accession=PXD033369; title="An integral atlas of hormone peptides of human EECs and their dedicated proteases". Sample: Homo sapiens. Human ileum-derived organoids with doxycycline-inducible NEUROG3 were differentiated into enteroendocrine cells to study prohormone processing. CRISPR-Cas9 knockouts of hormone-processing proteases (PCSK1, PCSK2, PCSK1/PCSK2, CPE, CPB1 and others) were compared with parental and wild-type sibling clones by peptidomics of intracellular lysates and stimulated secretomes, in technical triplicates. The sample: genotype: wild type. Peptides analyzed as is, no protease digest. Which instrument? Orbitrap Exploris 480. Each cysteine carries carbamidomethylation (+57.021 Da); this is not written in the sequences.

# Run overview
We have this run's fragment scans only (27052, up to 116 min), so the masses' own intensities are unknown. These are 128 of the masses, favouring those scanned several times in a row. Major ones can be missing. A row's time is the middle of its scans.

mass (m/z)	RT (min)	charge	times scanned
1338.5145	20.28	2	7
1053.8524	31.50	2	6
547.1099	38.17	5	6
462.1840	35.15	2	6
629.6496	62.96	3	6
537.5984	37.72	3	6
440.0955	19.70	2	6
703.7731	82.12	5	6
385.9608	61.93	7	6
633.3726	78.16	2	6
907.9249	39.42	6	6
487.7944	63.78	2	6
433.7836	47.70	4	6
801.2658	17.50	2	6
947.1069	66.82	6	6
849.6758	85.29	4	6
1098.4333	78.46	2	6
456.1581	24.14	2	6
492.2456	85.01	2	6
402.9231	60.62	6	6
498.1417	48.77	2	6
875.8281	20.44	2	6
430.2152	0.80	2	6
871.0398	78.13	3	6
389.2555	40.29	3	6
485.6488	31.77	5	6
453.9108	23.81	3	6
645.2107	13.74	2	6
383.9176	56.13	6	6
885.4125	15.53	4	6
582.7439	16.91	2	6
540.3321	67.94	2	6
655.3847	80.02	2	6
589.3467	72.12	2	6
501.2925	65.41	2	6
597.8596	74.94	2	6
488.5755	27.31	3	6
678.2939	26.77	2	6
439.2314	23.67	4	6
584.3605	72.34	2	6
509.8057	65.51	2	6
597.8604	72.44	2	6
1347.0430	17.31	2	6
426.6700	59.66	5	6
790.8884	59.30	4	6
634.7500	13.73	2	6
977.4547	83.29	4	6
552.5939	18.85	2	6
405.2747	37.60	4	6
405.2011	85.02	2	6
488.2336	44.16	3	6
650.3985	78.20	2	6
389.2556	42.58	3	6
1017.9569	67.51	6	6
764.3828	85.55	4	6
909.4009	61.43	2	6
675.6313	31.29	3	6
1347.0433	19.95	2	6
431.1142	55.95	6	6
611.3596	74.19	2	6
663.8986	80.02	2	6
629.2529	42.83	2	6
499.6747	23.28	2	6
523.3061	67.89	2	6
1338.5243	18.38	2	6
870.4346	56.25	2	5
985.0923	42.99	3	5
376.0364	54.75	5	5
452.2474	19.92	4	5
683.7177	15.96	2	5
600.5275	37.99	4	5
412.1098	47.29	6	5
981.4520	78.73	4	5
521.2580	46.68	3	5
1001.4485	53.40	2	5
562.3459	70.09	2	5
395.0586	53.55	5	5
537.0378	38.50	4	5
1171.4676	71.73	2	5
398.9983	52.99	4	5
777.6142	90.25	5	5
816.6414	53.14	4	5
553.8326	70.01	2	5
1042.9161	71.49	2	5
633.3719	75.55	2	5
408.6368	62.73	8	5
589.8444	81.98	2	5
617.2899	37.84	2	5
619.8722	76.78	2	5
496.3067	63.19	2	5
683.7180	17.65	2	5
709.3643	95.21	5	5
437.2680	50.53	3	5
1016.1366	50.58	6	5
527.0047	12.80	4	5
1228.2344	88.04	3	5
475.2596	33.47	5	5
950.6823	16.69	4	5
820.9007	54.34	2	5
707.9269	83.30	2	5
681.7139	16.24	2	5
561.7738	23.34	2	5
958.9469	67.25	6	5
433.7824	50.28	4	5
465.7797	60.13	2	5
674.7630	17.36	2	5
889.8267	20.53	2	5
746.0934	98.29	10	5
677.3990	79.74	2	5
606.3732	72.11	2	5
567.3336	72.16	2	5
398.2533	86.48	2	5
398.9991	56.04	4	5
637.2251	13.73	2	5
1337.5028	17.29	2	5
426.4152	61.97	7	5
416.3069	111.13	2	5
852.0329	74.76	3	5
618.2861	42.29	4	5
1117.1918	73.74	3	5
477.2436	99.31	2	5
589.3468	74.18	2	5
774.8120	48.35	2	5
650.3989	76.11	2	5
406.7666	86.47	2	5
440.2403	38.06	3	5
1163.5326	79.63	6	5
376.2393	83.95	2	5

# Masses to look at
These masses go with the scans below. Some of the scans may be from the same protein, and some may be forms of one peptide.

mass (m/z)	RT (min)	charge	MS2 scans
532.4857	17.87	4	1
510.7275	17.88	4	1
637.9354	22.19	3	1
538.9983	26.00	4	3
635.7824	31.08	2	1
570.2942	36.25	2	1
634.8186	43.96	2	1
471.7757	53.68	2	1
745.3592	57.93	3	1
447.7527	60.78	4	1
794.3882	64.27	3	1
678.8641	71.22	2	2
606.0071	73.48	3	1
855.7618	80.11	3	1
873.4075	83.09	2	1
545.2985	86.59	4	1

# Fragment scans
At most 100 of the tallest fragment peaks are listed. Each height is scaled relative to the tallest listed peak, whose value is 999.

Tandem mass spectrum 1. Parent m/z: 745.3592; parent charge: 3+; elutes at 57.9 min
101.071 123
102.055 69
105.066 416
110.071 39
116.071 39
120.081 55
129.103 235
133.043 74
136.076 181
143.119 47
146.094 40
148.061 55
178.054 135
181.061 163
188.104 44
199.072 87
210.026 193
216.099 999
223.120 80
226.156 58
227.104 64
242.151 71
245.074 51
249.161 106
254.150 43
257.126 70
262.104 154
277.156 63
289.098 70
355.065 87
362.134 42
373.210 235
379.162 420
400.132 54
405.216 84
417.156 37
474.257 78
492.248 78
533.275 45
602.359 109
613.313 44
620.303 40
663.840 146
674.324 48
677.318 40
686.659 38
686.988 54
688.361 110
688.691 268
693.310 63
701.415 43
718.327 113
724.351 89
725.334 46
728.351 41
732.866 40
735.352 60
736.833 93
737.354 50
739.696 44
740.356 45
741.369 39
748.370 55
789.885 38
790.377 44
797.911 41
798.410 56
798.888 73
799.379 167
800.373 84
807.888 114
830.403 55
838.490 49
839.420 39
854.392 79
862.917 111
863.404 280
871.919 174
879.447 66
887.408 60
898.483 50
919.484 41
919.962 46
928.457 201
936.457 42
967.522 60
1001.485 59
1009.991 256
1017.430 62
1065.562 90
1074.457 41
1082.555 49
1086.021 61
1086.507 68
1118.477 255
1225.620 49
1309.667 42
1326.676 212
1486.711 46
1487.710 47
Best match: SQYLQQCPFDEHVKLVNE (confidence 99%)
What each peak is: 216.099 -> b(2), 379.162 -> b(3), 863.404 -> y(14)-NH3²⁺, 1009.991 -> y(16)²⁺, 1326.676 -> y(11), 928.457 -> y(15)²⁺, 136.076 -> imm. Y, 871.919 -> y(14)²⁺, 799.379 -> y(13)-NH3²⁺, 262.104 -> y(2), 663.840 -> y(11)²⁺, 101.071 -> imm. Q, 807.888 -> y(13)²⁺, 862.917 -> y(14)-H2O²⁺, 602.359 -> y(5), 249.161 -> int YL-CO, 199.072 -> b(2)-NH3, 405.216 -> int QYL, 492.248 -> b(4), 474.257 -> y(4), 133.043 -> imm. C(cam), 798.888 -> y(13)-H2O²⁺, 242.151 -> int LQ, 289.098 -> int QC, 257.126 -> int QQ, 102.055 -> imm. E, 277.156 -> int YL, 967.522 -> y(8), 735.352 -> y(12)-NH3²⁺, 1001.485 -> y(16)-NH3²⁺, 748.370 -> b(6), 148.061 -> y(1), 120.081 -> imm. F, 245.074 -> y(2)-NH3, 1082.555 -> y(9), 838.490 -> y(7), 1487.710 -> y(12) 13C, 725.334 -> int PFDEHV, 1486.711 -> y(12), 533.275 -> int QYLQ, 188.104 -> a(2), 701.415 -> y(6), 362.134 -> b(3)-NH3, 620.303 -> b(5), 110.071 -> imm. H, 417.156 -> int QQC

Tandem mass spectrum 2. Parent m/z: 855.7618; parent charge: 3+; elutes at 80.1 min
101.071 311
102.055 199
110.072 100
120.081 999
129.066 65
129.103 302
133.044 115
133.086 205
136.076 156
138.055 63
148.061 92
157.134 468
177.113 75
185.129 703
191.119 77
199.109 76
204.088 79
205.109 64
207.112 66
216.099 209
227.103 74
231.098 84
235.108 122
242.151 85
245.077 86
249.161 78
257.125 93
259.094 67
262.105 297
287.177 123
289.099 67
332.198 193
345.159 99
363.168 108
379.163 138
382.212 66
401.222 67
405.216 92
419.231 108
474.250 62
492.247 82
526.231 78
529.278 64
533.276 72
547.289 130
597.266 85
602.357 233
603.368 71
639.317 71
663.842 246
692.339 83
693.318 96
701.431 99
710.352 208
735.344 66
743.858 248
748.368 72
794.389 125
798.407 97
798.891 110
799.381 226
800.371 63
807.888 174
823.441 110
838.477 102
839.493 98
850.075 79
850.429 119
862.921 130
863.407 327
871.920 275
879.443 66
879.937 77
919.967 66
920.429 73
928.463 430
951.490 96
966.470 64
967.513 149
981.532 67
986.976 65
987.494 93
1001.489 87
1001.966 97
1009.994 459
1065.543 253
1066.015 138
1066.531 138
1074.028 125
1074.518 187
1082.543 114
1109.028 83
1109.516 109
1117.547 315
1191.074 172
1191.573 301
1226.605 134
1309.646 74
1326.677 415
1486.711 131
Against scan 1, this peptide measures about 331.21 Da heavier. The peaks in common include that scan's y(9), y(11), y(11)²⁺, y(12), y(13)²⁺, y(14)²⁺, y(15)²⁺ and y(16)²⁺. Moved by the same mass: scan 1's b(4) to 823.441 (b(7) here), b(5) to 951.490 (b(8) here).
Best match: IAFSQYLQQCPFDEHVKLVNE (confidence 90%)
What each peak is: 120.081 -> imm. F, 185.129 -> b(2), 157.134 -> a(2), 1009.994 -> y(16)²⁺, 928.463 -> y(15)²⁺, 1326.677 -> y(11), 863.407 -> y(14)-NH3²⁺, 1117.547 -> y(18)²⁺, 101.071 -> imm. Q, 1191.573 -> y(19)²⁺ 13C, 262.105 -> y(2), 871.920 -> y(14)²⁺, 1065.543 -> y(9)-NH3, 743.858 -> y(12)²⁺, 663.842 -> y(11)²⁺, 602.357 -> y(5), 799.381 -> y(13)-NH3²⁺, 216.099 -> int SQ, 710.352 -> b(6), 102.055 -> imm. E, 332.198 -> b(3), 807.888 -> y(13)²⁺, 1191.074 -> y(19)²⁺, 136.076 -> imm. Y, 967.513 -> y(8), 379.163 -> int SQY, 1226.605 -> y(20)²⁺, 1486.711 -> y(12), 547.289 -> b(5), 862.921 -> y(14)-H2O²⁺, 794.389 -> y(19)³⁺, 1074.028 -> y(17)²⁺, 235.108 -> int FS, 133.044 -> imm. C(cam), 1082.543 -> y(9), 823.441 -> b(7), 798.891 -> y(13)-H2O²⁺, 363.168 -> int FSQ, 419.231 -> b(4), 838.477 -> y(7), 110.072 -> imm. H, 701.431 -> y(6), 345.159 -> int FSQ-H2O, 693.318 -> b(6)-NH3, 951.490 -> b(8), 257.125 -> int QQ, 148.061 -> y(1), 405.216 -> int QYL, 1001.489 -> y(16)-NH3²⁺, 245.077 -> y(2)-NH3, 242.151 -> int LQ, 692.339 -> b(6)-H2O, 1109.028 -> y(18)-NH3²⁺, 492.247 -> int SQYL, 850.075 -> parent-NH3³⁺, 526.231 -> int FSQY, 1309.646 -> y(11)-NH3, 533.276 -> y(9)-NH3²⁺, 401.222 -> b(4)-H2O, 289.099 -> int QC, 735.344 -> y(12)-NH3²⁺, 207.112 -> int FS-CO, 529.278 -> b(5)-H2O, 474.250 -> y(4)

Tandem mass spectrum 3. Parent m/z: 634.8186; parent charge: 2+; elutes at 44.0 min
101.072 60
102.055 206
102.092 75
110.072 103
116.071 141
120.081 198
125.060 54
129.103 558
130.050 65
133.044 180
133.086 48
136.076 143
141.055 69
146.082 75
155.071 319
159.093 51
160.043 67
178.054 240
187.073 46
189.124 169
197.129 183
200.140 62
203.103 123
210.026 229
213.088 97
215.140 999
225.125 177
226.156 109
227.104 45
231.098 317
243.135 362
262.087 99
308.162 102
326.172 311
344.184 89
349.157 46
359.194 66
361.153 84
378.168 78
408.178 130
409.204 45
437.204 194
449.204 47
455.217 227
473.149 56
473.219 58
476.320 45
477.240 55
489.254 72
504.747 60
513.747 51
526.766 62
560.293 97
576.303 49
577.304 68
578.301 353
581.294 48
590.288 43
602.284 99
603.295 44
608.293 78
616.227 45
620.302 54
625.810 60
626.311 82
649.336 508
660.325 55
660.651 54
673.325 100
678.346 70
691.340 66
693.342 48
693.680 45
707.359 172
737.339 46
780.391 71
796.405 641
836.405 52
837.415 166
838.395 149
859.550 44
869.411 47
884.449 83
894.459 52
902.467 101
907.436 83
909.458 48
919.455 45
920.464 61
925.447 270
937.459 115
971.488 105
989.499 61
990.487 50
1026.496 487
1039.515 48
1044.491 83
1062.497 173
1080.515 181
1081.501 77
Best match: ELTEFAKTCVA (confidence 99%)
What each peak is: 215.140 -> a(2), 796.405 -> y(7), 649.336 -> y(6), 1026.496 -> y(9), 243.135 -> b(2), 578.301 -> y(5), 231.098 -> int TE, 326.172 -> b(3)-H2O, 925.447 -> y(8), 455.217 -> b(4)-H2O, 102.055 -> a(1), 120.081 -> imm. F, 1080.515 -> b(9), 133.044 -> imm. C(cam), 225.125 -> b(2)-H2O, 1062.497 -> b(9)-H2O, 189.124 -> y(2), 203.103 -> int TE-CO, 902.467 -> b(8)-H2O, 673.325 -> b(6)-H2O, 262.087 -> int TC, 602.284 -> b(5)-H2O, 560.293 -> y(5)-H2O, 213.088 -> int TE-H2O, 344.184 -> b(3), 361.153 -> int TCV, 907.436 -> y(8)-H2O, 626.311 -> parent-NH3²⁺, 378.168 -> int TEF, 489.254 -> int KTCV, 691.340 -> b(6), 200.140 -> int AK, 920.464 -> b(8), 504.747 -> y(9)-H2O²⁺, 625.810 -> parent-H2O²⁺, 473.219 -> b(4), 620.302 -> b(5), 513.747 -> y(9)²⁺, 581.294 -> b(10)-H2O²⁺, 449.204 -> int TEFA, 349.157 -> y(3), 590.288 -> b(10)²⁺

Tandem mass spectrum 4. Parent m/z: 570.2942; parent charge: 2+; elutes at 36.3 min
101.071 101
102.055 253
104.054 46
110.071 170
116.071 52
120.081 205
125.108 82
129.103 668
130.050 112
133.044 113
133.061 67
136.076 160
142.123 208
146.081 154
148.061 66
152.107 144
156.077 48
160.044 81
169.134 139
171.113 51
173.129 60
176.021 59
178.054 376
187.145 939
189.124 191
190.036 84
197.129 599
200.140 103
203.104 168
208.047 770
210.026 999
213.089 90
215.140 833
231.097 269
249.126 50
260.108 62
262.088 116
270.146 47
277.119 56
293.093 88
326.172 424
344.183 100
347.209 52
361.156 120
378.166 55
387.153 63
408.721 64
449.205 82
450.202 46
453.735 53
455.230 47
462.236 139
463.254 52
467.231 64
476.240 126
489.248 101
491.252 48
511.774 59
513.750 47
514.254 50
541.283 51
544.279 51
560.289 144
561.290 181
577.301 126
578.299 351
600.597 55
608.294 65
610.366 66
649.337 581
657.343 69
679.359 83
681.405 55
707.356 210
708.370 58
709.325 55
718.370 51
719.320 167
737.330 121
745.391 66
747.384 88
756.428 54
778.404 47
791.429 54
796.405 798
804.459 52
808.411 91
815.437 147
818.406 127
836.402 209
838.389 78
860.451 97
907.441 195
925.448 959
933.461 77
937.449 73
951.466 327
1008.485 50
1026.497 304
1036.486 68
Compared with scan 3, the neutral mass is about 129.05 Da lighter. Shared peaks include scan 3's y(2), y(5), y(6), y(7), y(8), y(9) and y(9)²⁺. Shifted by that mass: that scan's b(3) to 215.140 (b(2) here), b(5) to 491.252 (b(4) here), b(8) to 791.429 (b(7) here), b(9) to 951.466 (b(8) here).
Best match: LTEFAKTCVA (confidence 99%)
What each peak is: 925.448 -> y(8), 187.145 -> a(2), 215.140 -> b(2), 796.405 -> y(7), 197.129 -> b(2)-H2O, 649.337 -> y(6), 326.172 -> b(3)-H2O, 578.299 -> y(5), 951.466 -> b(8), 1026.497 -> y(9), 231.097 -> int TE, 102.055 -> imm. E, 120.081 -> imm. F, 907.441 -> y(8)-H2O, 189.124 -> y(2), 561.290 -> parent-H2O²⁺, 203.104 -> int TE-CO, 560.289 -> y(5)-H2O, 476.240 -> b(8)²⁺, 361.156 -> int TCV, 262.088 -> int TC, 133.044 -> imm. C(cam), 200.140 -> int AK, 489.248 -> int KTCV, 344.183 -> b(3), 213.089 -> int TE-H2O, 449.205 -> int TEFA, 933.461 -> b(8)-H2O, 467.231 -> b(8)-H2O²⁺, 260.108 -> int CV, 277.119 -> int EF, 378.166 -> int TEF, 791.429 -> b(7), 463.254 -> a(4), 347.209 -> int FAK, 171.113 -> y(2)-H2O, 544.279 -> b(5)-H2O, 514.254 -> y(9)²⁺ 13C, 1008.485 -> y(9)-H2O, 249.126 -> int EF-CO, 491.252 -> b(4), 513.750 -> y(9)²⁺, 450.202 -> y(4)

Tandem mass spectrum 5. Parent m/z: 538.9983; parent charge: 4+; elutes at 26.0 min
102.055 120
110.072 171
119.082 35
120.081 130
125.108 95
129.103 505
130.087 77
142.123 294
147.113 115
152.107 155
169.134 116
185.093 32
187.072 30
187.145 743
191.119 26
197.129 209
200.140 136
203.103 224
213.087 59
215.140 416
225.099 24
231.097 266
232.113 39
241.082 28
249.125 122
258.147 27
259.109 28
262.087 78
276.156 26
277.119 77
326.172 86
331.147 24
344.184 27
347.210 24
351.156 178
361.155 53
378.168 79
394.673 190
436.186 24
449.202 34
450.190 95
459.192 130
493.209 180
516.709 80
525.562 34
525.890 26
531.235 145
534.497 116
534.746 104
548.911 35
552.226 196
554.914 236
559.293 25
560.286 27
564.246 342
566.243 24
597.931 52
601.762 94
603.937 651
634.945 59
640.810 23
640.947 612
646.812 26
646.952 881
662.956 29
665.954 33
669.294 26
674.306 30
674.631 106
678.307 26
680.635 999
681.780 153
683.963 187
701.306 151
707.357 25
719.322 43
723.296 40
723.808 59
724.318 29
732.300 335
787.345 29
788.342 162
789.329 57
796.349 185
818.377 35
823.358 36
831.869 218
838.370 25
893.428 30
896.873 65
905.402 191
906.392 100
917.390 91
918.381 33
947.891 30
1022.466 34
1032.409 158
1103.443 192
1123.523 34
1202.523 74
Relative to scan 4, the neutral mass is about 1013.39 Da heavier. The peaks in common include that scan's b(2) and b(3). Moved by the same mass: that scan's y(2) to 1202.523 (y(11) here).
Best match: LTEFAKTCVADESHAGCEK (confidence 99%)
What each peak is: 680.635 -> y(18)³⁺, 646.952 -> y(17)³⁺, 187.145 -> a(2), 603.937 -> y(16)³⁺, 129.103 -> y(1)-H2O, 215.140 -> b(2), 564.246 -> y(5), 732.300 -> y(13)²⁺, 231.097 -> int TE, 554.914 -> y(15)³⁺, 203.103 -> int TE-CO, 831.869 -> y(15)²⁺, 197.129 -> b(2)-H2O, 552.226 -> y(10)²⁺, 1103.443 -> y(10), 905.402 -> y(16)²⁺, 394.673 -> y(7)²⁺, 796.349 -> y(14)²⁺, 493.209 -> y(4), 351.156 -> y(6)²⁺, 110.072 -> imm. H, 788.342 -> y(7), 1032.409 -> y(9), 681.780 -> y(12)²⁺, 701.306 -> y(6), 531.235 -> y(14)³⁺, 200.140 -> int AK, 120.081 -> imm. F, 459.192 -> y(8)²⁺, 249.125 -> int EF-CO, 102.055 -> imm. E, 534.497 -> parent-H2O⁴⁺, 147.113 -> y(1), 534.746 -> parent-NH3⁴⁺, 450.190 -> y(8)-H2O²⁺, 601.762 -> y(11)²⁺, 917.390 -> y(8), 326.172 -> b(3)-H2O, 516.709 -> y(9)²⁺, 378.168 -> int TEF, 262.087 -> int TC, 277.119 -> int EF, 130.087 -> y(1)-NH3, 1202.523 -> y(11), 213.087 -> int TE-H2O, 361.155 -> int TCV, 723.296 -> y(13)-H2O²⁺, 823.358 -> y(15)-NH3²⁺, 449.202 -> int TEFA, 187.072 -> int AD, 787.345 -> y(14)-H2O²⁺, 259.109 -> int EF-H2O, 258.147 -> y(2)-H2O, 344.184 -> b(3), 276.156 -> y(2), 331.147 -> int CVA, 347.210 -> int FAK, 225.099 -> int SH, 436.186 -> y(3)

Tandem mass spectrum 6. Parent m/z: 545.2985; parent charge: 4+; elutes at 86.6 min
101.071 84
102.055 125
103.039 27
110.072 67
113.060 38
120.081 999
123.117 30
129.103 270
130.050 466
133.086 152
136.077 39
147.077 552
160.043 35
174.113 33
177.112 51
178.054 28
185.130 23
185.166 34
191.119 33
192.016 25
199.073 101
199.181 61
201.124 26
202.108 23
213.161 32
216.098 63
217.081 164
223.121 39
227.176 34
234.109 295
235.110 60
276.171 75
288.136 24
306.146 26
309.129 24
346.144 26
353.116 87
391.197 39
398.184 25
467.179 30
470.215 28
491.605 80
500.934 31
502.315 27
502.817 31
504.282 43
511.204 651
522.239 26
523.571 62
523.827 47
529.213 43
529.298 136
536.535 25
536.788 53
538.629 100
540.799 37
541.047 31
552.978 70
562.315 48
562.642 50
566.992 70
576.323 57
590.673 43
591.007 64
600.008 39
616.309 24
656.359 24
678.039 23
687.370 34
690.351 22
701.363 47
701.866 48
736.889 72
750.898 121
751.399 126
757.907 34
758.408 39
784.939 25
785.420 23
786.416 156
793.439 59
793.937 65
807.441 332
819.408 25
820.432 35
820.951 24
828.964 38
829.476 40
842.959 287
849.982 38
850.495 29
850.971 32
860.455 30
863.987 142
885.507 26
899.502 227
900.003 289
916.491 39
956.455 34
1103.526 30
Best match: FKDLGEEHFKGLVLIAFSQ (confidence 99%)
What each peak is: 120.081 -> imm. F, 147.077 -> y(1), 130.050 -> y(1)-NH3, 807.441 -> b(14)²⁺, 234.109 -> y(2), 900.003 -> b(16)²⁺ 13C, 899.502 -> b(16)²⁺, 217.081 -> y(2)-NH3, 863.987 -> b(15)²⁺, 751.399 -> b(13)²⁺ 13C, 102.055 -> imm. E, 750.898 -> b(13)²⁺, 538.629 -> b(14)³⁺, 101.071 -> imm. Q, 276.171 -> b(2), 110.072 -> imm. H, 216.098 -> y(2)-H2O, 199.181 -> int LI-CO, 235.110 -> int FS, 576.323 -> b(15)³⁺, 701.866 -> b(12)²⁺ 13C, 701.363 -> b(12)²⁺, 504.282 -> b(4), 391.197 -> b(3), 600.008 -> b(16)³⁺, 540.799 -> parent-H2O⁴⁺, 185.166 -> int LV-CO, 227.176 -> int LI, 956.455 -> b(8), 213.161 -> int LV, 541.047 -> parent-NH3⁴⁺, 500.934 -> b(13)³⁺, 1103.526 -> b(9), 470.215 -> b(8)-NH3²⁺, 306.146 -> int AFS, 616.309 -> b(10)²⁺, 288.136 -> int AFS-H2O, 185.130 -> int IA, 678.039 -> b(18)³⁺, 690.351 -> b(6)

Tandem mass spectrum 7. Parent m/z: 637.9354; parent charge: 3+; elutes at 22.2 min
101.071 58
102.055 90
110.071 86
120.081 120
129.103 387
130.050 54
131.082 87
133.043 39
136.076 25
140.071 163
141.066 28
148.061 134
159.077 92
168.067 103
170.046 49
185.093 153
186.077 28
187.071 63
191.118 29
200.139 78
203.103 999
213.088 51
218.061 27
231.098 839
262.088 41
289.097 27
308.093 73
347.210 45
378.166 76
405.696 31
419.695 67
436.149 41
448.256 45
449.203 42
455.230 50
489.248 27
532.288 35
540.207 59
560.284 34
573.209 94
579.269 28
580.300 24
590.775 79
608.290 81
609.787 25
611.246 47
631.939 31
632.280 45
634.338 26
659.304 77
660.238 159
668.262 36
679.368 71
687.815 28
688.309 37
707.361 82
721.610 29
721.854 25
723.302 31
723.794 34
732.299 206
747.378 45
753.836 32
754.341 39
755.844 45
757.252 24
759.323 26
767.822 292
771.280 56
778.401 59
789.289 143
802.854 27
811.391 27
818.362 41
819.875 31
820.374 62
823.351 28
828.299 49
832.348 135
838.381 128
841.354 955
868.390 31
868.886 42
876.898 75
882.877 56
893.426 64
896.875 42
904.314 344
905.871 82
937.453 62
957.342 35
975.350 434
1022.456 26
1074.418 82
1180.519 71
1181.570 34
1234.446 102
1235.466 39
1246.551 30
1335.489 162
Best match: TEFAKTCVADESHAGCE (confidence 99%)
What each peak is: 203.103 -> a(2), 841.354 -> y(15)²⁺, 231.098 -> b(2), 975.350 -> y(9), 904.314 -> y(8), 767.822 -> y(14)²⁺, 732.299 -> y(13)²⁺, 1335.489 -> y(12), 660.238 -> y(6), 789.289 -> y(7), 832.348 -> y(15)-H2O²⁺, 148.061 -> y(1), 838.381 -> b(7), 120.081 -> imm. F, 1234.446 -> y(11), 573.209 -> y(5), 159.077 -> int AD-CO, 102.055 -> imm. E, 110.071 -> imm. H, 905.871 -> y(16)²⁺, 1074.418 -> y(10), 200.139 -> int AK, 378.166 -> b(3), 308.093 -> y(2), 419.695 -> b(7)²⁺, 187.071 -> int AD, 937.453 -> b(8), 820.374 -> b(7)-H2O, 771.280 -> y(7)-H2O, 882.877 -> b(16)²⁺, 130.050 -> y(1)-H2O, 213.088 -> b(2)-H2O, 448.256 -> int FAKT, 347.210 -> int FAK, 449.203 -> b(4), 896.875 -> y(16)-H2O²⁺, 262.088 -> int TC, 436.149 -> y(4), 133.043 -> imm. C(cam), 668.262 -> y(12)²⁺, 957.342 -> y(9)-H2O, 723.794 -> y(13)-NH3²⁺, 723.302 -> y(13)-H2O²⁺, 631.939 -> parent-H2O³⁺, 489.248 -> int KTCV, 802.854 -> b(15)²⁺, 218.061 -> int GC, 289.097 -> int AGC

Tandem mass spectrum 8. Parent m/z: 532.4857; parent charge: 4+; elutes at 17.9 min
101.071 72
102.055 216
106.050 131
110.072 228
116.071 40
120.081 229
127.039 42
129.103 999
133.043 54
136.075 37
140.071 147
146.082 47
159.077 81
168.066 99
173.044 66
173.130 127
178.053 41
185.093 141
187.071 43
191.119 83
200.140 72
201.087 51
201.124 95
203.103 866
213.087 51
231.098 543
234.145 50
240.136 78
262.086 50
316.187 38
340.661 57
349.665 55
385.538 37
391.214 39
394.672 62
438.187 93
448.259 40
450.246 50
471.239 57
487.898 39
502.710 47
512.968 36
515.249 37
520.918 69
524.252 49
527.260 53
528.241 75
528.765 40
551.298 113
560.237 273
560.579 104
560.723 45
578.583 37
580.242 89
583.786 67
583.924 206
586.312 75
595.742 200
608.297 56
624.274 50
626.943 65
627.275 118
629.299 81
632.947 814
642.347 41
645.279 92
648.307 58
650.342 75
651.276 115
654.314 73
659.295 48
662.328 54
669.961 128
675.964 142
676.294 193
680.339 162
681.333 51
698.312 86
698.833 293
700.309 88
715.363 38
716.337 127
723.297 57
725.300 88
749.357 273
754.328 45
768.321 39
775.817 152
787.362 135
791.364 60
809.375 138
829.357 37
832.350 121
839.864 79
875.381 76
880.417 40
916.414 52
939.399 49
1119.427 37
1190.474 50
Compared with scan 7, the neutral mass is about 215.13 Da heavier. The peaks in common include scan 7's b(2). Shifted by that mass, divided by the ion's charge: scan 7's y(4) to 651.276 (y(6) here), y(6) to 875.381 (y(8) here), y(8) to 1119.427 (y(10) here), y(9) to 1190.474 (y(11) here), y(12)²⁺ to 775.817 (y(14)²⁺ here).
Best match: TEFAKTCVADESHAGCEKS (confidence 99%)
What each peak is: 203.103 -> a(2), 632.947 -> y(17)³⁺, 231.098 -> b(2), 120.081 -> imm. F, 110.072 -> imm. H, 102.055 -> imm. E, 583.924 -> y(16)³⁺, 595.742 -> y(11)²⁺, 676.294 -> y(18)³⁺ 13C, 775.817 -> y(14)²⁺, 675.964 -> y(18)³⁺, 106.050 -> y(1), 651.276 -> y(6), 438.187 -> y(8)²⁺, 645.279 -> y(12)²⁺, 580.242 -> y(5), 725.300 -> y(13)²⁺, 159.077 -> int AD-CO, 839.864 -> y(15)²⁺, 875.381 -> y(8), 200.140 -> int AK, 394.672 -> y(7)²⁺, 133.043 -> imm. C(cam), 213.087 -> b(2)-H2O, 234.145 -> y(2), 1190.474 -> y(11), 262.086 -> int TC, 502.710 -> y(9)²⁺, 187.071 -> int AD, 448.259 -> int FAKT, 1119.427 -> y(10)

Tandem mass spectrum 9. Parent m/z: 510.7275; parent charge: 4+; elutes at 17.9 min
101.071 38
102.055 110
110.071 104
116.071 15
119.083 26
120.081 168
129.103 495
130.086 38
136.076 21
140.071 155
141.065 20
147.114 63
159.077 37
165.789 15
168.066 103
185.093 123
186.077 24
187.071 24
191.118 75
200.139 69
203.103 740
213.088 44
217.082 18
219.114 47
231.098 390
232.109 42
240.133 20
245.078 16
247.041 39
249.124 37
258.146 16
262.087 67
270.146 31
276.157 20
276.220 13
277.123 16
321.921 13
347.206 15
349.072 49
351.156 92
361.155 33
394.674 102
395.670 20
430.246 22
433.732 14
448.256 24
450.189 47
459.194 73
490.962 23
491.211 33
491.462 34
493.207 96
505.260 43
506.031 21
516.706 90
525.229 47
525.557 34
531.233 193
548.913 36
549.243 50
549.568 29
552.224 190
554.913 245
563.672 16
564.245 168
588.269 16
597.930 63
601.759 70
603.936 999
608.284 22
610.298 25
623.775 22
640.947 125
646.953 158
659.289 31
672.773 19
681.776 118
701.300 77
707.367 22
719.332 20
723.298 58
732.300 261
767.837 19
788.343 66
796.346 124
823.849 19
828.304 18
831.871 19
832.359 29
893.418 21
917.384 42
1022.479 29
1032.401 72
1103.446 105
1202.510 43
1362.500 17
Compared with scan 8, the neutral mass is about 87.03 Da lighter. Shared peaks include scan 8's b(2). Moved by the same mass, divided by the ion's charge: scan 8's y(2) to 147.114 (y(1) here), y(5) to 493.207 (y(4) here), y(6) to 564.245 (y(5) here), y(7)²⁺ to 351.156 (y(6)²⁺ here), y(8) to 788.343 (y(7) here).
Best match: TEFAKTCVADESHAGCEK (confidence 99%)
What each peak is: 603.936 -> y(16)³⁺, 203.103 -> a(2), 129.103 -> y(1)-H2O, 231.098 -> b(2), 732.300 -> y(13)²⁺, 554.913 -> y(15)³⁺, 531.233 -> y(14)³⁺, 552.224 -> y(10)²⁺, 564.245 -> y(5), 120.081 -> imm. F, 646.953 -> y(17)³⁺, 796.346 -> y(14)²⁺, 681.776 -> y(12)²⁺, 102.055 -> imm. E, 1103.446 -> y(10), 110.071 -> imm. H, 394.674 -> y(7)²⁺, 493.207 -> y(4), 351.156 -> y(6)²⁺, 516.706 -> y(9)²⁺, 701.300 -> y(6), 191.118 -> int FA-CO, 459.194 -> y(8)²⁺, 1032.401 -> y(9), 601.759 -> y(11)²⁺, 200.139 -> int AK, 262.087 -> int TC, 788.343 -> y(7), 147.114 -> y(1), 723.298 -> y(13)-H2O²⁺, 219.114 -> int FA, 450.189 -> y(8)-H2O²⁺, 213.088 -> b(2)-H2O, 1202.510 -> y(11), 917.384 -> y(8), 130.086 -> y(1)-NH3, 159.077 -> int AD-CO, 361.155 -> int TCV, 187.071 -> int AD, 448.256 -> int FAKT, 276.157 -> y(2), 831.871 -> y(15)²⁺, 672.773 -> y(12)-H2O²⁺, 217.082 -> int ES, 258.146 -> y(2)-H2O, 245.078 -> int DE, 347.206 -> int FAK

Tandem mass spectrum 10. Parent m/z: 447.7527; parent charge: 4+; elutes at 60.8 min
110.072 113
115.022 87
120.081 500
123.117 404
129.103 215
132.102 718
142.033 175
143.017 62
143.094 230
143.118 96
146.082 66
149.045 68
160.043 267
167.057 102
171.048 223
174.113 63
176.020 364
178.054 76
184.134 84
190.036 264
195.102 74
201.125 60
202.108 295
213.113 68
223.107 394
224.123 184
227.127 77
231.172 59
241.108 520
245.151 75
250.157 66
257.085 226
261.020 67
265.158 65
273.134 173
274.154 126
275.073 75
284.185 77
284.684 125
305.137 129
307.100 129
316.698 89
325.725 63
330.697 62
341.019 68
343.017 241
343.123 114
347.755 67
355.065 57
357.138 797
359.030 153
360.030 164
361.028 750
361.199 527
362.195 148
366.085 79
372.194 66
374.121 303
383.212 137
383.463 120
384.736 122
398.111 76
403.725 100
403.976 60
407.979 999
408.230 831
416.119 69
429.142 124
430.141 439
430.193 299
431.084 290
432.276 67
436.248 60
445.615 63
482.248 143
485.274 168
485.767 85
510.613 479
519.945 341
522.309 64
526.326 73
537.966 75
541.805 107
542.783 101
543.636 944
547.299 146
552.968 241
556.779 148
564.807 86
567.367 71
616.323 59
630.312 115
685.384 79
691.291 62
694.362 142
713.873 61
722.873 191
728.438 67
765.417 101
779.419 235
Best match: RFKDLGEEHFKGLVL (confidence 99%)
What each peak is: 132.102 -> y(1), 120.081 -> imm. F, 519.945 -> b(13)³⁺, 552.968 -> b(14)³⁺, 779.419 -> b(13)²⁺, 722.873 -> b(12)²⁺, 556.779 -> b(9)²⁺, 547.299 -> b(4), 482.248 -> b(12)³⁺, 694.362 -> b(11)²⁺, 274.154 -> b(4)²⁺, 630.312 -> b(10)²⁺, 110.072 -> imm. H, 564.807 -> y(10)²⁺, 432.276 -> b(3), 330.697 -> b(5)²⁺, 713.873 -> b(12)-H2O²⁺, 231.172 -> y(2)

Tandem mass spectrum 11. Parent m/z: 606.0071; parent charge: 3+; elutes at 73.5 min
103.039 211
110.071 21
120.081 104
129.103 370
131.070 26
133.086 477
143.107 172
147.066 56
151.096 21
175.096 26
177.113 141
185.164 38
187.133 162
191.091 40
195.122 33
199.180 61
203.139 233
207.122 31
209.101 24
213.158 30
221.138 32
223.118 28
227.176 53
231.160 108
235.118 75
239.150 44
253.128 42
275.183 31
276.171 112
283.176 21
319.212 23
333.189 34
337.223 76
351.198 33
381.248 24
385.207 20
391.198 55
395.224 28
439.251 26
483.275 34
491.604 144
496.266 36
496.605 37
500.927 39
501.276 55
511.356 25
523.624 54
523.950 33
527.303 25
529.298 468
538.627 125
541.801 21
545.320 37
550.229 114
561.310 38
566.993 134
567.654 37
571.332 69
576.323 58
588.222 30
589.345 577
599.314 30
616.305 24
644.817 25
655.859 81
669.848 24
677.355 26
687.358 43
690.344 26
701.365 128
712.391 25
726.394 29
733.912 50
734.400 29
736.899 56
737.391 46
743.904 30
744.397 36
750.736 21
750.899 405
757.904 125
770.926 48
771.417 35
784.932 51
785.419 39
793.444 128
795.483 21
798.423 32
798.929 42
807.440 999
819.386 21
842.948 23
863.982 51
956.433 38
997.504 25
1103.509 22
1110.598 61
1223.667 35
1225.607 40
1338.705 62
Relative to scan 6, the neutral mass is about 362.17 Da lighter. Shared peaks include that scan's b(3), b(6), b(9), b(10)²⁺, b(12)²⁺, b(13)²⁺, b(14)²⁺ and b(15)²⁺.
Best match: FKDLGEEHFKGLVLIA (confidence 99%)
What each peak is: 807.440 -> b(14)²⁺, 750.899 -> b(13)²⁺, 203.139 -> y(2), 701.365 -> b(12)²⁺, 276.171 -> b(2), 120.081 -> imm. F, 391.198 -> b(3), 863.982 -> b(15)²⁺, 770.926 -> y(14)²⁺, 798.929 -> b(14)-NH3²⁺, 956.433 -> b(8), 561.310 -> b(5), 798.423 -> b(14)-H2O²⁺, 690.344 -> b(6), 644.817 -> b(11)²⁺, 616.305 -> b(10)²⁺, 1103.509 -> b(9), 110.071 -> imm. H, 819.386 -> b(7)

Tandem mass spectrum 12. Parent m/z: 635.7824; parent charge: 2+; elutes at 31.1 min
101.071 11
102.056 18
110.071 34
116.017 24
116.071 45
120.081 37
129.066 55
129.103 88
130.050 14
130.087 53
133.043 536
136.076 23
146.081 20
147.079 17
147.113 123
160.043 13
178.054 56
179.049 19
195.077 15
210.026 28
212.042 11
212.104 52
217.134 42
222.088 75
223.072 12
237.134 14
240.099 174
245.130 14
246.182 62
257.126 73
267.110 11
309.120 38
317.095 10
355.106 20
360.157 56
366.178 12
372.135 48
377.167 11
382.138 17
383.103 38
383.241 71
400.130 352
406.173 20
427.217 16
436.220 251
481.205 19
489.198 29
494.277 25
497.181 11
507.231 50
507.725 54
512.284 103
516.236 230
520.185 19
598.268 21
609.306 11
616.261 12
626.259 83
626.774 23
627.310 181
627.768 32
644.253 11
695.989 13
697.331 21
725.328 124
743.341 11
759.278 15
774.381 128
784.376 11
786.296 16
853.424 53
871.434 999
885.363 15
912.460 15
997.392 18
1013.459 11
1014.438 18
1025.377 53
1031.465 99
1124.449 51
Best match: [Gln->pyro-Glu]-QQCPFDEHVK (confidence 99%)
What each peak is: 871.434 -> y(7), 133.043 -> imm. C(cam), 400.130 -> b(3), 436.220 -> y(7)²⁺, 516.236 -> y(8)²⁺, 627.310 -> y(5), 240.099 -> b(2), 774.381 -> y(6), 725.328 -> int PFDEHV, 147.113 -> y(1), 512.284 -> y(4), 1031.465 -> y(8), 129.103 -> y(1)-H2O, 626.259 -> int PFDEH, 222.088 -> b(2)-H2O, 383.241 -> y(3), 246.182 -> y(2), 360.157 -> int PFD, 507.725 -> y(8)-NH3²⁺, 130.087 -> y(1)-NH3, 1025.377 -> b(8), 853.424 -> y(7)-H2O, 212.104 -> a(2), 1124.449 -> b(9), 507.231 -> y(8)-H2O²⁺, 372.135 -> a(3), 217.134 -> int PF-CO, 383.103 -> b(3)-NH3, 120.081 -> imm. F, 110.071 -> imm. H, 489.198 -> int PFDE, 494.277 -> y(4)-H2O, 626.774 -> parent-H2O²⁺, 481.205 -> int DEHV, 520.185 -> int CPFD, 997.392 -> a(8), 102.056 -> imm. E, 1014.438 -> y(8)-NH3, 382.138 -> int DEH, 427.217 -> y(7)-H2O²⁺, 759.278 -> b(6), 237.134 -> int HV, 245.130 -> int PF, 366.178 -> int EHV, 223.072 -> b(2)-NH3, 616.261 -> a(5), 267.110 -> int EH, 497.181 -> b(4), 644.253 -> b(5), 609.306 -> y(5)-H2O, 1013.459 -> y(8)-H2O, 101.071 -> imm. Q

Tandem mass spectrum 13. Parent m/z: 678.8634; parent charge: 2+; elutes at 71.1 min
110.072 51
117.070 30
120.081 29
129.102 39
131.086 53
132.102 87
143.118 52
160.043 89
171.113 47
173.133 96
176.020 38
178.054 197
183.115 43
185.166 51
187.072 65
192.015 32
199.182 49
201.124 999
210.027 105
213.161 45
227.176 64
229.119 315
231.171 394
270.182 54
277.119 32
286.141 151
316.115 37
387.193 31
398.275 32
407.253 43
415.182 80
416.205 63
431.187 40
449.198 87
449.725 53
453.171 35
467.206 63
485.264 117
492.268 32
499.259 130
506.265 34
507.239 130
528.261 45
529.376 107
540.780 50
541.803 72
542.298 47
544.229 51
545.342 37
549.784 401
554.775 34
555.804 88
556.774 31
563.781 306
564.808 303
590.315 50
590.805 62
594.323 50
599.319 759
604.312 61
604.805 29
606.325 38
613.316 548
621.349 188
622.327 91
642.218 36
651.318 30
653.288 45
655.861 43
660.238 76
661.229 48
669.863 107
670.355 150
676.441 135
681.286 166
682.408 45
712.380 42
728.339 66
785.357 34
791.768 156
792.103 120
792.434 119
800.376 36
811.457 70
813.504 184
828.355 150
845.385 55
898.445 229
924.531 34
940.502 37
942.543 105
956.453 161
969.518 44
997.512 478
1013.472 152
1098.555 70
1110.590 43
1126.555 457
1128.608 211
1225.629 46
Against scan 10, the neutral mass is about 431.27 Da lighter. Shared peaks include that scan's y(1), y(2) and y(10)²⁺. Shifted by that mass, divided by the ion's charge: scan 10's b(12)²⁺ to 507.239 (b(9)²⁺ here), b(13)²⁺ to 563.781 (b(10)²⁺ here).
Best match: DLGEEHFKGLVL (confidence 99%)
What each peak is: 201.124 -> a(2), 613.316 -> b(11)²⁺, 1126.555 -> b(10), 231.171 -> y(2), 229.119 -> b(2), 563.781 -> b(10)²⁺, 564.808 -> y(10)²⁺, 1128.608 -> y(10), 621.349 -> y(11)²⁺, 813.504 -> y(7), 681.286 -> b(6), 956.453 -> b(8), 1013.472 -> b(9), 286.141 -> b(3), 670.355 -> parent-NH3²⁺, 828.355 -> b(7), 676.441 -> y(6), 507.239 -> b(9)²⁺, 669.863 -> parent-H2O²⁺, 529.376 -> y(5), 942.543 -> y(8), 555.804 -> y(10)-H2O²⁺, 132.102 -> y(1), 415.182 -> b(4), 1098.555 -> a(10), 187.072 -> int GE, 604.312 -> b(11)-H2O²⁺, 270.182 -> int GLV, 143.118 -> int LG-CO, 110.072 -> imm. H, 544.229 -> b(5), 171.113 -> int LG, 1225.629 -> b(11), 653.288 -> a(6), 213.161 -> y(2)-H2O, 407.253 -> y(7)²⁺, 1110.590 -> y(10)-H2O, 316.115 -> int GEE, 453.171 -> int GEEH, 924.531 -> y(8)-H2O, 554.775 -> b(10)-H2O²⁺, 398.275 -> int KGLV, 120.081 -> imm. F, 604.805 -> b(11)-NH3²⁺

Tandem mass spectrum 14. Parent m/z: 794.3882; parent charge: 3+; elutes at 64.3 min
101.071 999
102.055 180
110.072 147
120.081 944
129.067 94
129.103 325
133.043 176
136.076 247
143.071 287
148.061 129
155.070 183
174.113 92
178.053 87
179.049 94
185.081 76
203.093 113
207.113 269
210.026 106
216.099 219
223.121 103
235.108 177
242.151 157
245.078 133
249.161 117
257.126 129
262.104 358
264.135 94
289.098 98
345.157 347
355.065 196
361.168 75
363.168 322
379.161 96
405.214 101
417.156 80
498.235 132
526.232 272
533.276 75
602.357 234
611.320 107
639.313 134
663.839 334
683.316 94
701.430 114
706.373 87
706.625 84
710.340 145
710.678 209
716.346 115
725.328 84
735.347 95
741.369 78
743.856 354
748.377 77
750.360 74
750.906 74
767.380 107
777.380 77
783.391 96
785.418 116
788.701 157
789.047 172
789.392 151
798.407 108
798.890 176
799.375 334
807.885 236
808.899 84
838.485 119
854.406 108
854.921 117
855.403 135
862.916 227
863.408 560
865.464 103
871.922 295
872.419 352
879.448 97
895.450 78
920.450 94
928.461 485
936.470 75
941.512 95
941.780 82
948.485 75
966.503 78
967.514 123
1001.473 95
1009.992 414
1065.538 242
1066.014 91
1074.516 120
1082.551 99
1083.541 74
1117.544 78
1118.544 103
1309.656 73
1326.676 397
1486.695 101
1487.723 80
Relative to scan 1, this peptide measures about 147.09 Da heavier. Shared peaks include that scan's y(9), y(11), y(11)²⁺, y(12), y(13)²⁺, y(14)²⁺, y(15)²⁺ and y(16)²⁺. Moved by the same mass: scan 1's b(5) to 767.380 (b(6) here).
Best match: FSQYLQQCPFDEHVKLVNE (confidence 90%)
What each peak is: 101.071 -> imm. Q, 120.081 -> imm. F, 863.408 -> y(14)-NH3²⁺, 928.461 -> y(15)²⁺, 1009.992 -> y(16)²⁺, 1326.676 -> y(11), 262.104 -> y(2), 743.856 -> y(12)²⁺, 872.419 -> y(14)²⁺ 13C, 345.157 -> b(3)-H2O, 799.375 -> y(13)-NH3²⁺, 663.839 -> y(11)²⁺, 363.168 -> b(3), 871.922 -> y(14)²⁺, 526.232 -> b(4), 207.113 -> a(2), 136.076 -> imm. Y, 1065.538 -> y(9)-NH3, 807.885 -> y(13)²⁺, 602.357 -> y(5), 862.916 -> y(14)-H2O²⁺, 216.099 -> int SQ, 102.055 -> imm. E, 235.108 -> b(2), 133.043 -> imm. C(cam), 798.890 -> y(13)-H2O²⁺, 242.151 -> int LQ, 788.701 -> parent-NH3³⁺, 110.072 -> imm. H, 639.313 -> b(5), 245.078 -> y(2)-NH3, 498.235 -> a(4), 148.061 -> y(1), 257.126 -> int QQ, 967.514 -> y(8), 838.485 -> y(7), 716.346 -> y(17)³⁺, 701.430 -> y(6), 611.320 -> a(5), 767.380 -> b(6), 405.214 -> int QYL, 1486.695 -> y(12), 1082.551 -> y(9), 289.098 -> int QC, 379.161 -> int SQY, 735.347 -> y(12)-NH3²⁺, 1001.473 -> y(16)-NH3²⁺, 725.328 -> int PFDEHV, 417.156 -> int QQC, 1117.544 -> b(18)²⁺, 361.168 -> y(3), 533.276 -> int QYLQ, 750.360 -> b(6)-NH3, 1309.656 -> y(11)-NH3

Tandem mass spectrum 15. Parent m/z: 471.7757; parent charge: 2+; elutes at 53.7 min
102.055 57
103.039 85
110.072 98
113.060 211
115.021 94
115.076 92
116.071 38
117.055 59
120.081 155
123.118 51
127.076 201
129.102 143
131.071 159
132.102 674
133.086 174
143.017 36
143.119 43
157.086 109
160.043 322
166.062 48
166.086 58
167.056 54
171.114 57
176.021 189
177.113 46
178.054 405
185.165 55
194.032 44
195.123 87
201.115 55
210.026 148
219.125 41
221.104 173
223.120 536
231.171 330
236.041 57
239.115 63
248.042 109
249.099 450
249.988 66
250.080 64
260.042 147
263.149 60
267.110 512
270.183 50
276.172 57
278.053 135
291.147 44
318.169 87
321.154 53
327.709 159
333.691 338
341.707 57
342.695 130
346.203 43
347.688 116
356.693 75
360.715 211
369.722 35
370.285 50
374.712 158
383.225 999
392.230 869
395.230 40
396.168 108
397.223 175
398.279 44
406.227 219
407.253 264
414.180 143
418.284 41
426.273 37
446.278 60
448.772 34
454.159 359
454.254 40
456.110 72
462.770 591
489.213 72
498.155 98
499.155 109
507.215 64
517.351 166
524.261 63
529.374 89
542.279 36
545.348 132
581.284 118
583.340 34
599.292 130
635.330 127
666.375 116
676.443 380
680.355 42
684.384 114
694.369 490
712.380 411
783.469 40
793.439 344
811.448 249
Compared with scan 13, the neutral mass is about 414.18 Da lighter. Shared peaks include scan 13's y(1), y(2), y(5), y(6) and y(7)²⁺. Moved by the same mass: that scan's b(6) to 267.110 (b(2) here), b(7) to 414.180 (b(3) here), b(8) to 542.279 (b(4) here), b(9) to 599.292 (b(5) here), b(10) to 712.380 (b(6) here).
Best match: EHFKGLVL (confidence 99%)
What each peak is: 132.102 -> y(1), 462.770 -> parent-H2O²⁺, 267.110 -> b(2), 694.369 -> b(6)-H2O, 249.099 -> b(2)-H2O, 712.380 -> b(6), 676.443 -> y(6), 793.439 -> b(7)-H2O, 231.171 -> y(2), 407.253 -> y(7)²⁺, 811.448 -> b(7), 406.227 -> b(7)²⁺, 397.223 -> b(7)-H2O²⁺, 120.081 -> imm. F, 414.180 -> b(3), 599.292 -> b(5), 581.284 -> b(5)-H2O, 347.688 -> b(6)-H2O²⁺, 684.384 -> a(6), 396.168 -> b(3)-H2O, 110.072 -> imm. H, 529.374 -> y(5), 356.693 -> b(6)²⁺, 524.261 -> b(4)-H2O, 239.115 -> a(2), 446.278 -> int FKGL, 102.055 -> a(1), 270.183 -> int GLV, 398.279 -> int KGLV, 291.147 -> b(5)-H2O²⁺, 542.279 -> b(4)

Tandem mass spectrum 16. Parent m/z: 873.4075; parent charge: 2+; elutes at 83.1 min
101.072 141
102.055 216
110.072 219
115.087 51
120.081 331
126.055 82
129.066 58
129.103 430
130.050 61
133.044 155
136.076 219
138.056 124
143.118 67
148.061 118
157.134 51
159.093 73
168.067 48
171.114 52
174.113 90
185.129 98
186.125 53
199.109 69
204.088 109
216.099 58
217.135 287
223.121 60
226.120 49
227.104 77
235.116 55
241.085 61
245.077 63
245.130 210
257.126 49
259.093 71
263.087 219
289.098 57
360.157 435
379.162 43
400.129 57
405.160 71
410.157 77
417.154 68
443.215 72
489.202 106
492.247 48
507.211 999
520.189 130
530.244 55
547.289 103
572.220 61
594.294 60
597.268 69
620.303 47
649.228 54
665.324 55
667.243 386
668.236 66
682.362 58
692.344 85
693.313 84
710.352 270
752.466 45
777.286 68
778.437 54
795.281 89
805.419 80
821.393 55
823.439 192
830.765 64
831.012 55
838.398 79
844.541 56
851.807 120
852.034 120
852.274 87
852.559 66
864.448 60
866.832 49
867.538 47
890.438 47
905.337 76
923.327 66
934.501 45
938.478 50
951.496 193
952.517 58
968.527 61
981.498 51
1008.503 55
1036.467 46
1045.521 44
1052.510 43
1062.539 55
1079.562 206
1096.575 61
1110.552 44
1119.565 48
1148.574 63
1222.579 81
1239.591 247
Relative to scan 2, this peptide measures about 819.46 Da lighter. The peaks in common include that scan's b(2), b(5), b(6), b(7), b(8) and y(1). Shifted by that mass: scan 2's y(9) to 263.087 (y(2) here), y(11) to 507.211 (y(4) here), y(12) to 667.243 (y(5) here).
Best match: IAFSQYLQQCPFDE (confidence 90%)
What each peak is: 507.211 -> y(4), 360.157 -> int PFD, 667.243 -> y(5), 120.081 -> imm. F, 217.135 -> int PF-CO, 710.352 -> b(6), 1239.591 -> b(10), 263.087 -> y(2), 136.076 -> imm. Y, 102.055 -> imm. E, 245.130 -> int PF, 1079.562 -> b(9), 951.496 -> b(8), 823.439 -> b(7), 133.044 -> imm. C(cam), 101.072 -> imm. Q, 520.189 -> int CPFD, 148.061 -> y(1), 489.202 -> y(4)-H2O, 547.289 -> b(5), 185.129 -> b(2), 692.344 -> b(6)-H2O, 805.419 -> b(7)-H2O, 410.157 -> y(3), 405.160 -> int CPF, 777.286 -> y(6)-H2O, 417.154 -> int QQC, 245.077 -> y(2)-H2O, 130.050 -> y(1)-H2O, 682.362 -> a(6), 216.099 -> int SQ, 289.098 -> int QC, 1062.539 -> b(9)-NH3, 530.244 -> int LQQC, 649.228 -> y(5)-H2O, 157.134 -> a(2), 257.126 -> int QQ, 492.247 -> int SQYL, 379.162 -> int SQY

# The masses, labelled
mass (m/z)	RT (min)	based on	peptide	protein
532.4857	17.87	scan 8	TEFAKTCVADESHAGCEKS	ALB of Bos taurus, a contaminant
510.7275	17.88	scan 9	TEFAKTCVADESHAGCEK	ALB of Bos taurus, a contaminant
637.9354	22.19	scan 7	TEFAKTCVADESHAGCE	ALB of Bos taurus, a contaminant
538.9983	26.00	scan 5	LTEFAKTCVADESHAGCEK	ALB of Bos taurus, a contaminant
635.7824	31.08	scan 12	[Gln->pyro-Glu]-QQCPFDEHVK	ALB of Bos taurus, a contaminant
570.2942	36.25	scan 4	LTEFAKTCVA	ALB of Bos taurus, a contaminant
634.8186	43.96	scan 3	ELTEFAKTCVA	ALB of Bos taurus, a contaminant
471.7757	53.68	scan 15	EHFKGLVL	ALB of Bos taurus, a contaminant
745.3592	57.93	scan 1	SQYLQQCPFDEHVKLVNE	ALB of Bos taurus, a contaminant
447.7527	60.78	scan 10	RFKDLGEEHFKGLVL	ALB of Bos taurus, a contaminant
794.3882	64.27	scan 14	FSQYLQQCPFDEHVKLVNE	ALB of Bos taurus, a contaminant
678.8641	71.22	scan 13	DLGEEHFKGLVL	ALB of Bos taurus, a contaminant
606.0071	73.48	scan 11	FKDLGEEHFKGLVLIA	ALB of Bos taurus, a contaminant
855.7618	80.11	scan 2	IAFSQYLQQCPFDEHVKLVNE	ALB of Bos taurus, a contaminant
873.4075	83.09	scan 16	IAFSQYLQQCPFDE	ALB of Bos taurus, a contaminant
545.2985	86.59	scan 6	FKDLGEEHFKGLVLIAFSQ	ALB of Bos taurus, a contaminant

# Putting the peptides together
- Scans 1, 2, 3, 4, 5, 6, 7, 8, 9, 10, 11, 12, 13, 14, 15 and 16: 16 peptides of Albumin (ALB, P02769, Bos taurus), a common contaminant. These scans cover residues 34-89 of its 607 residues.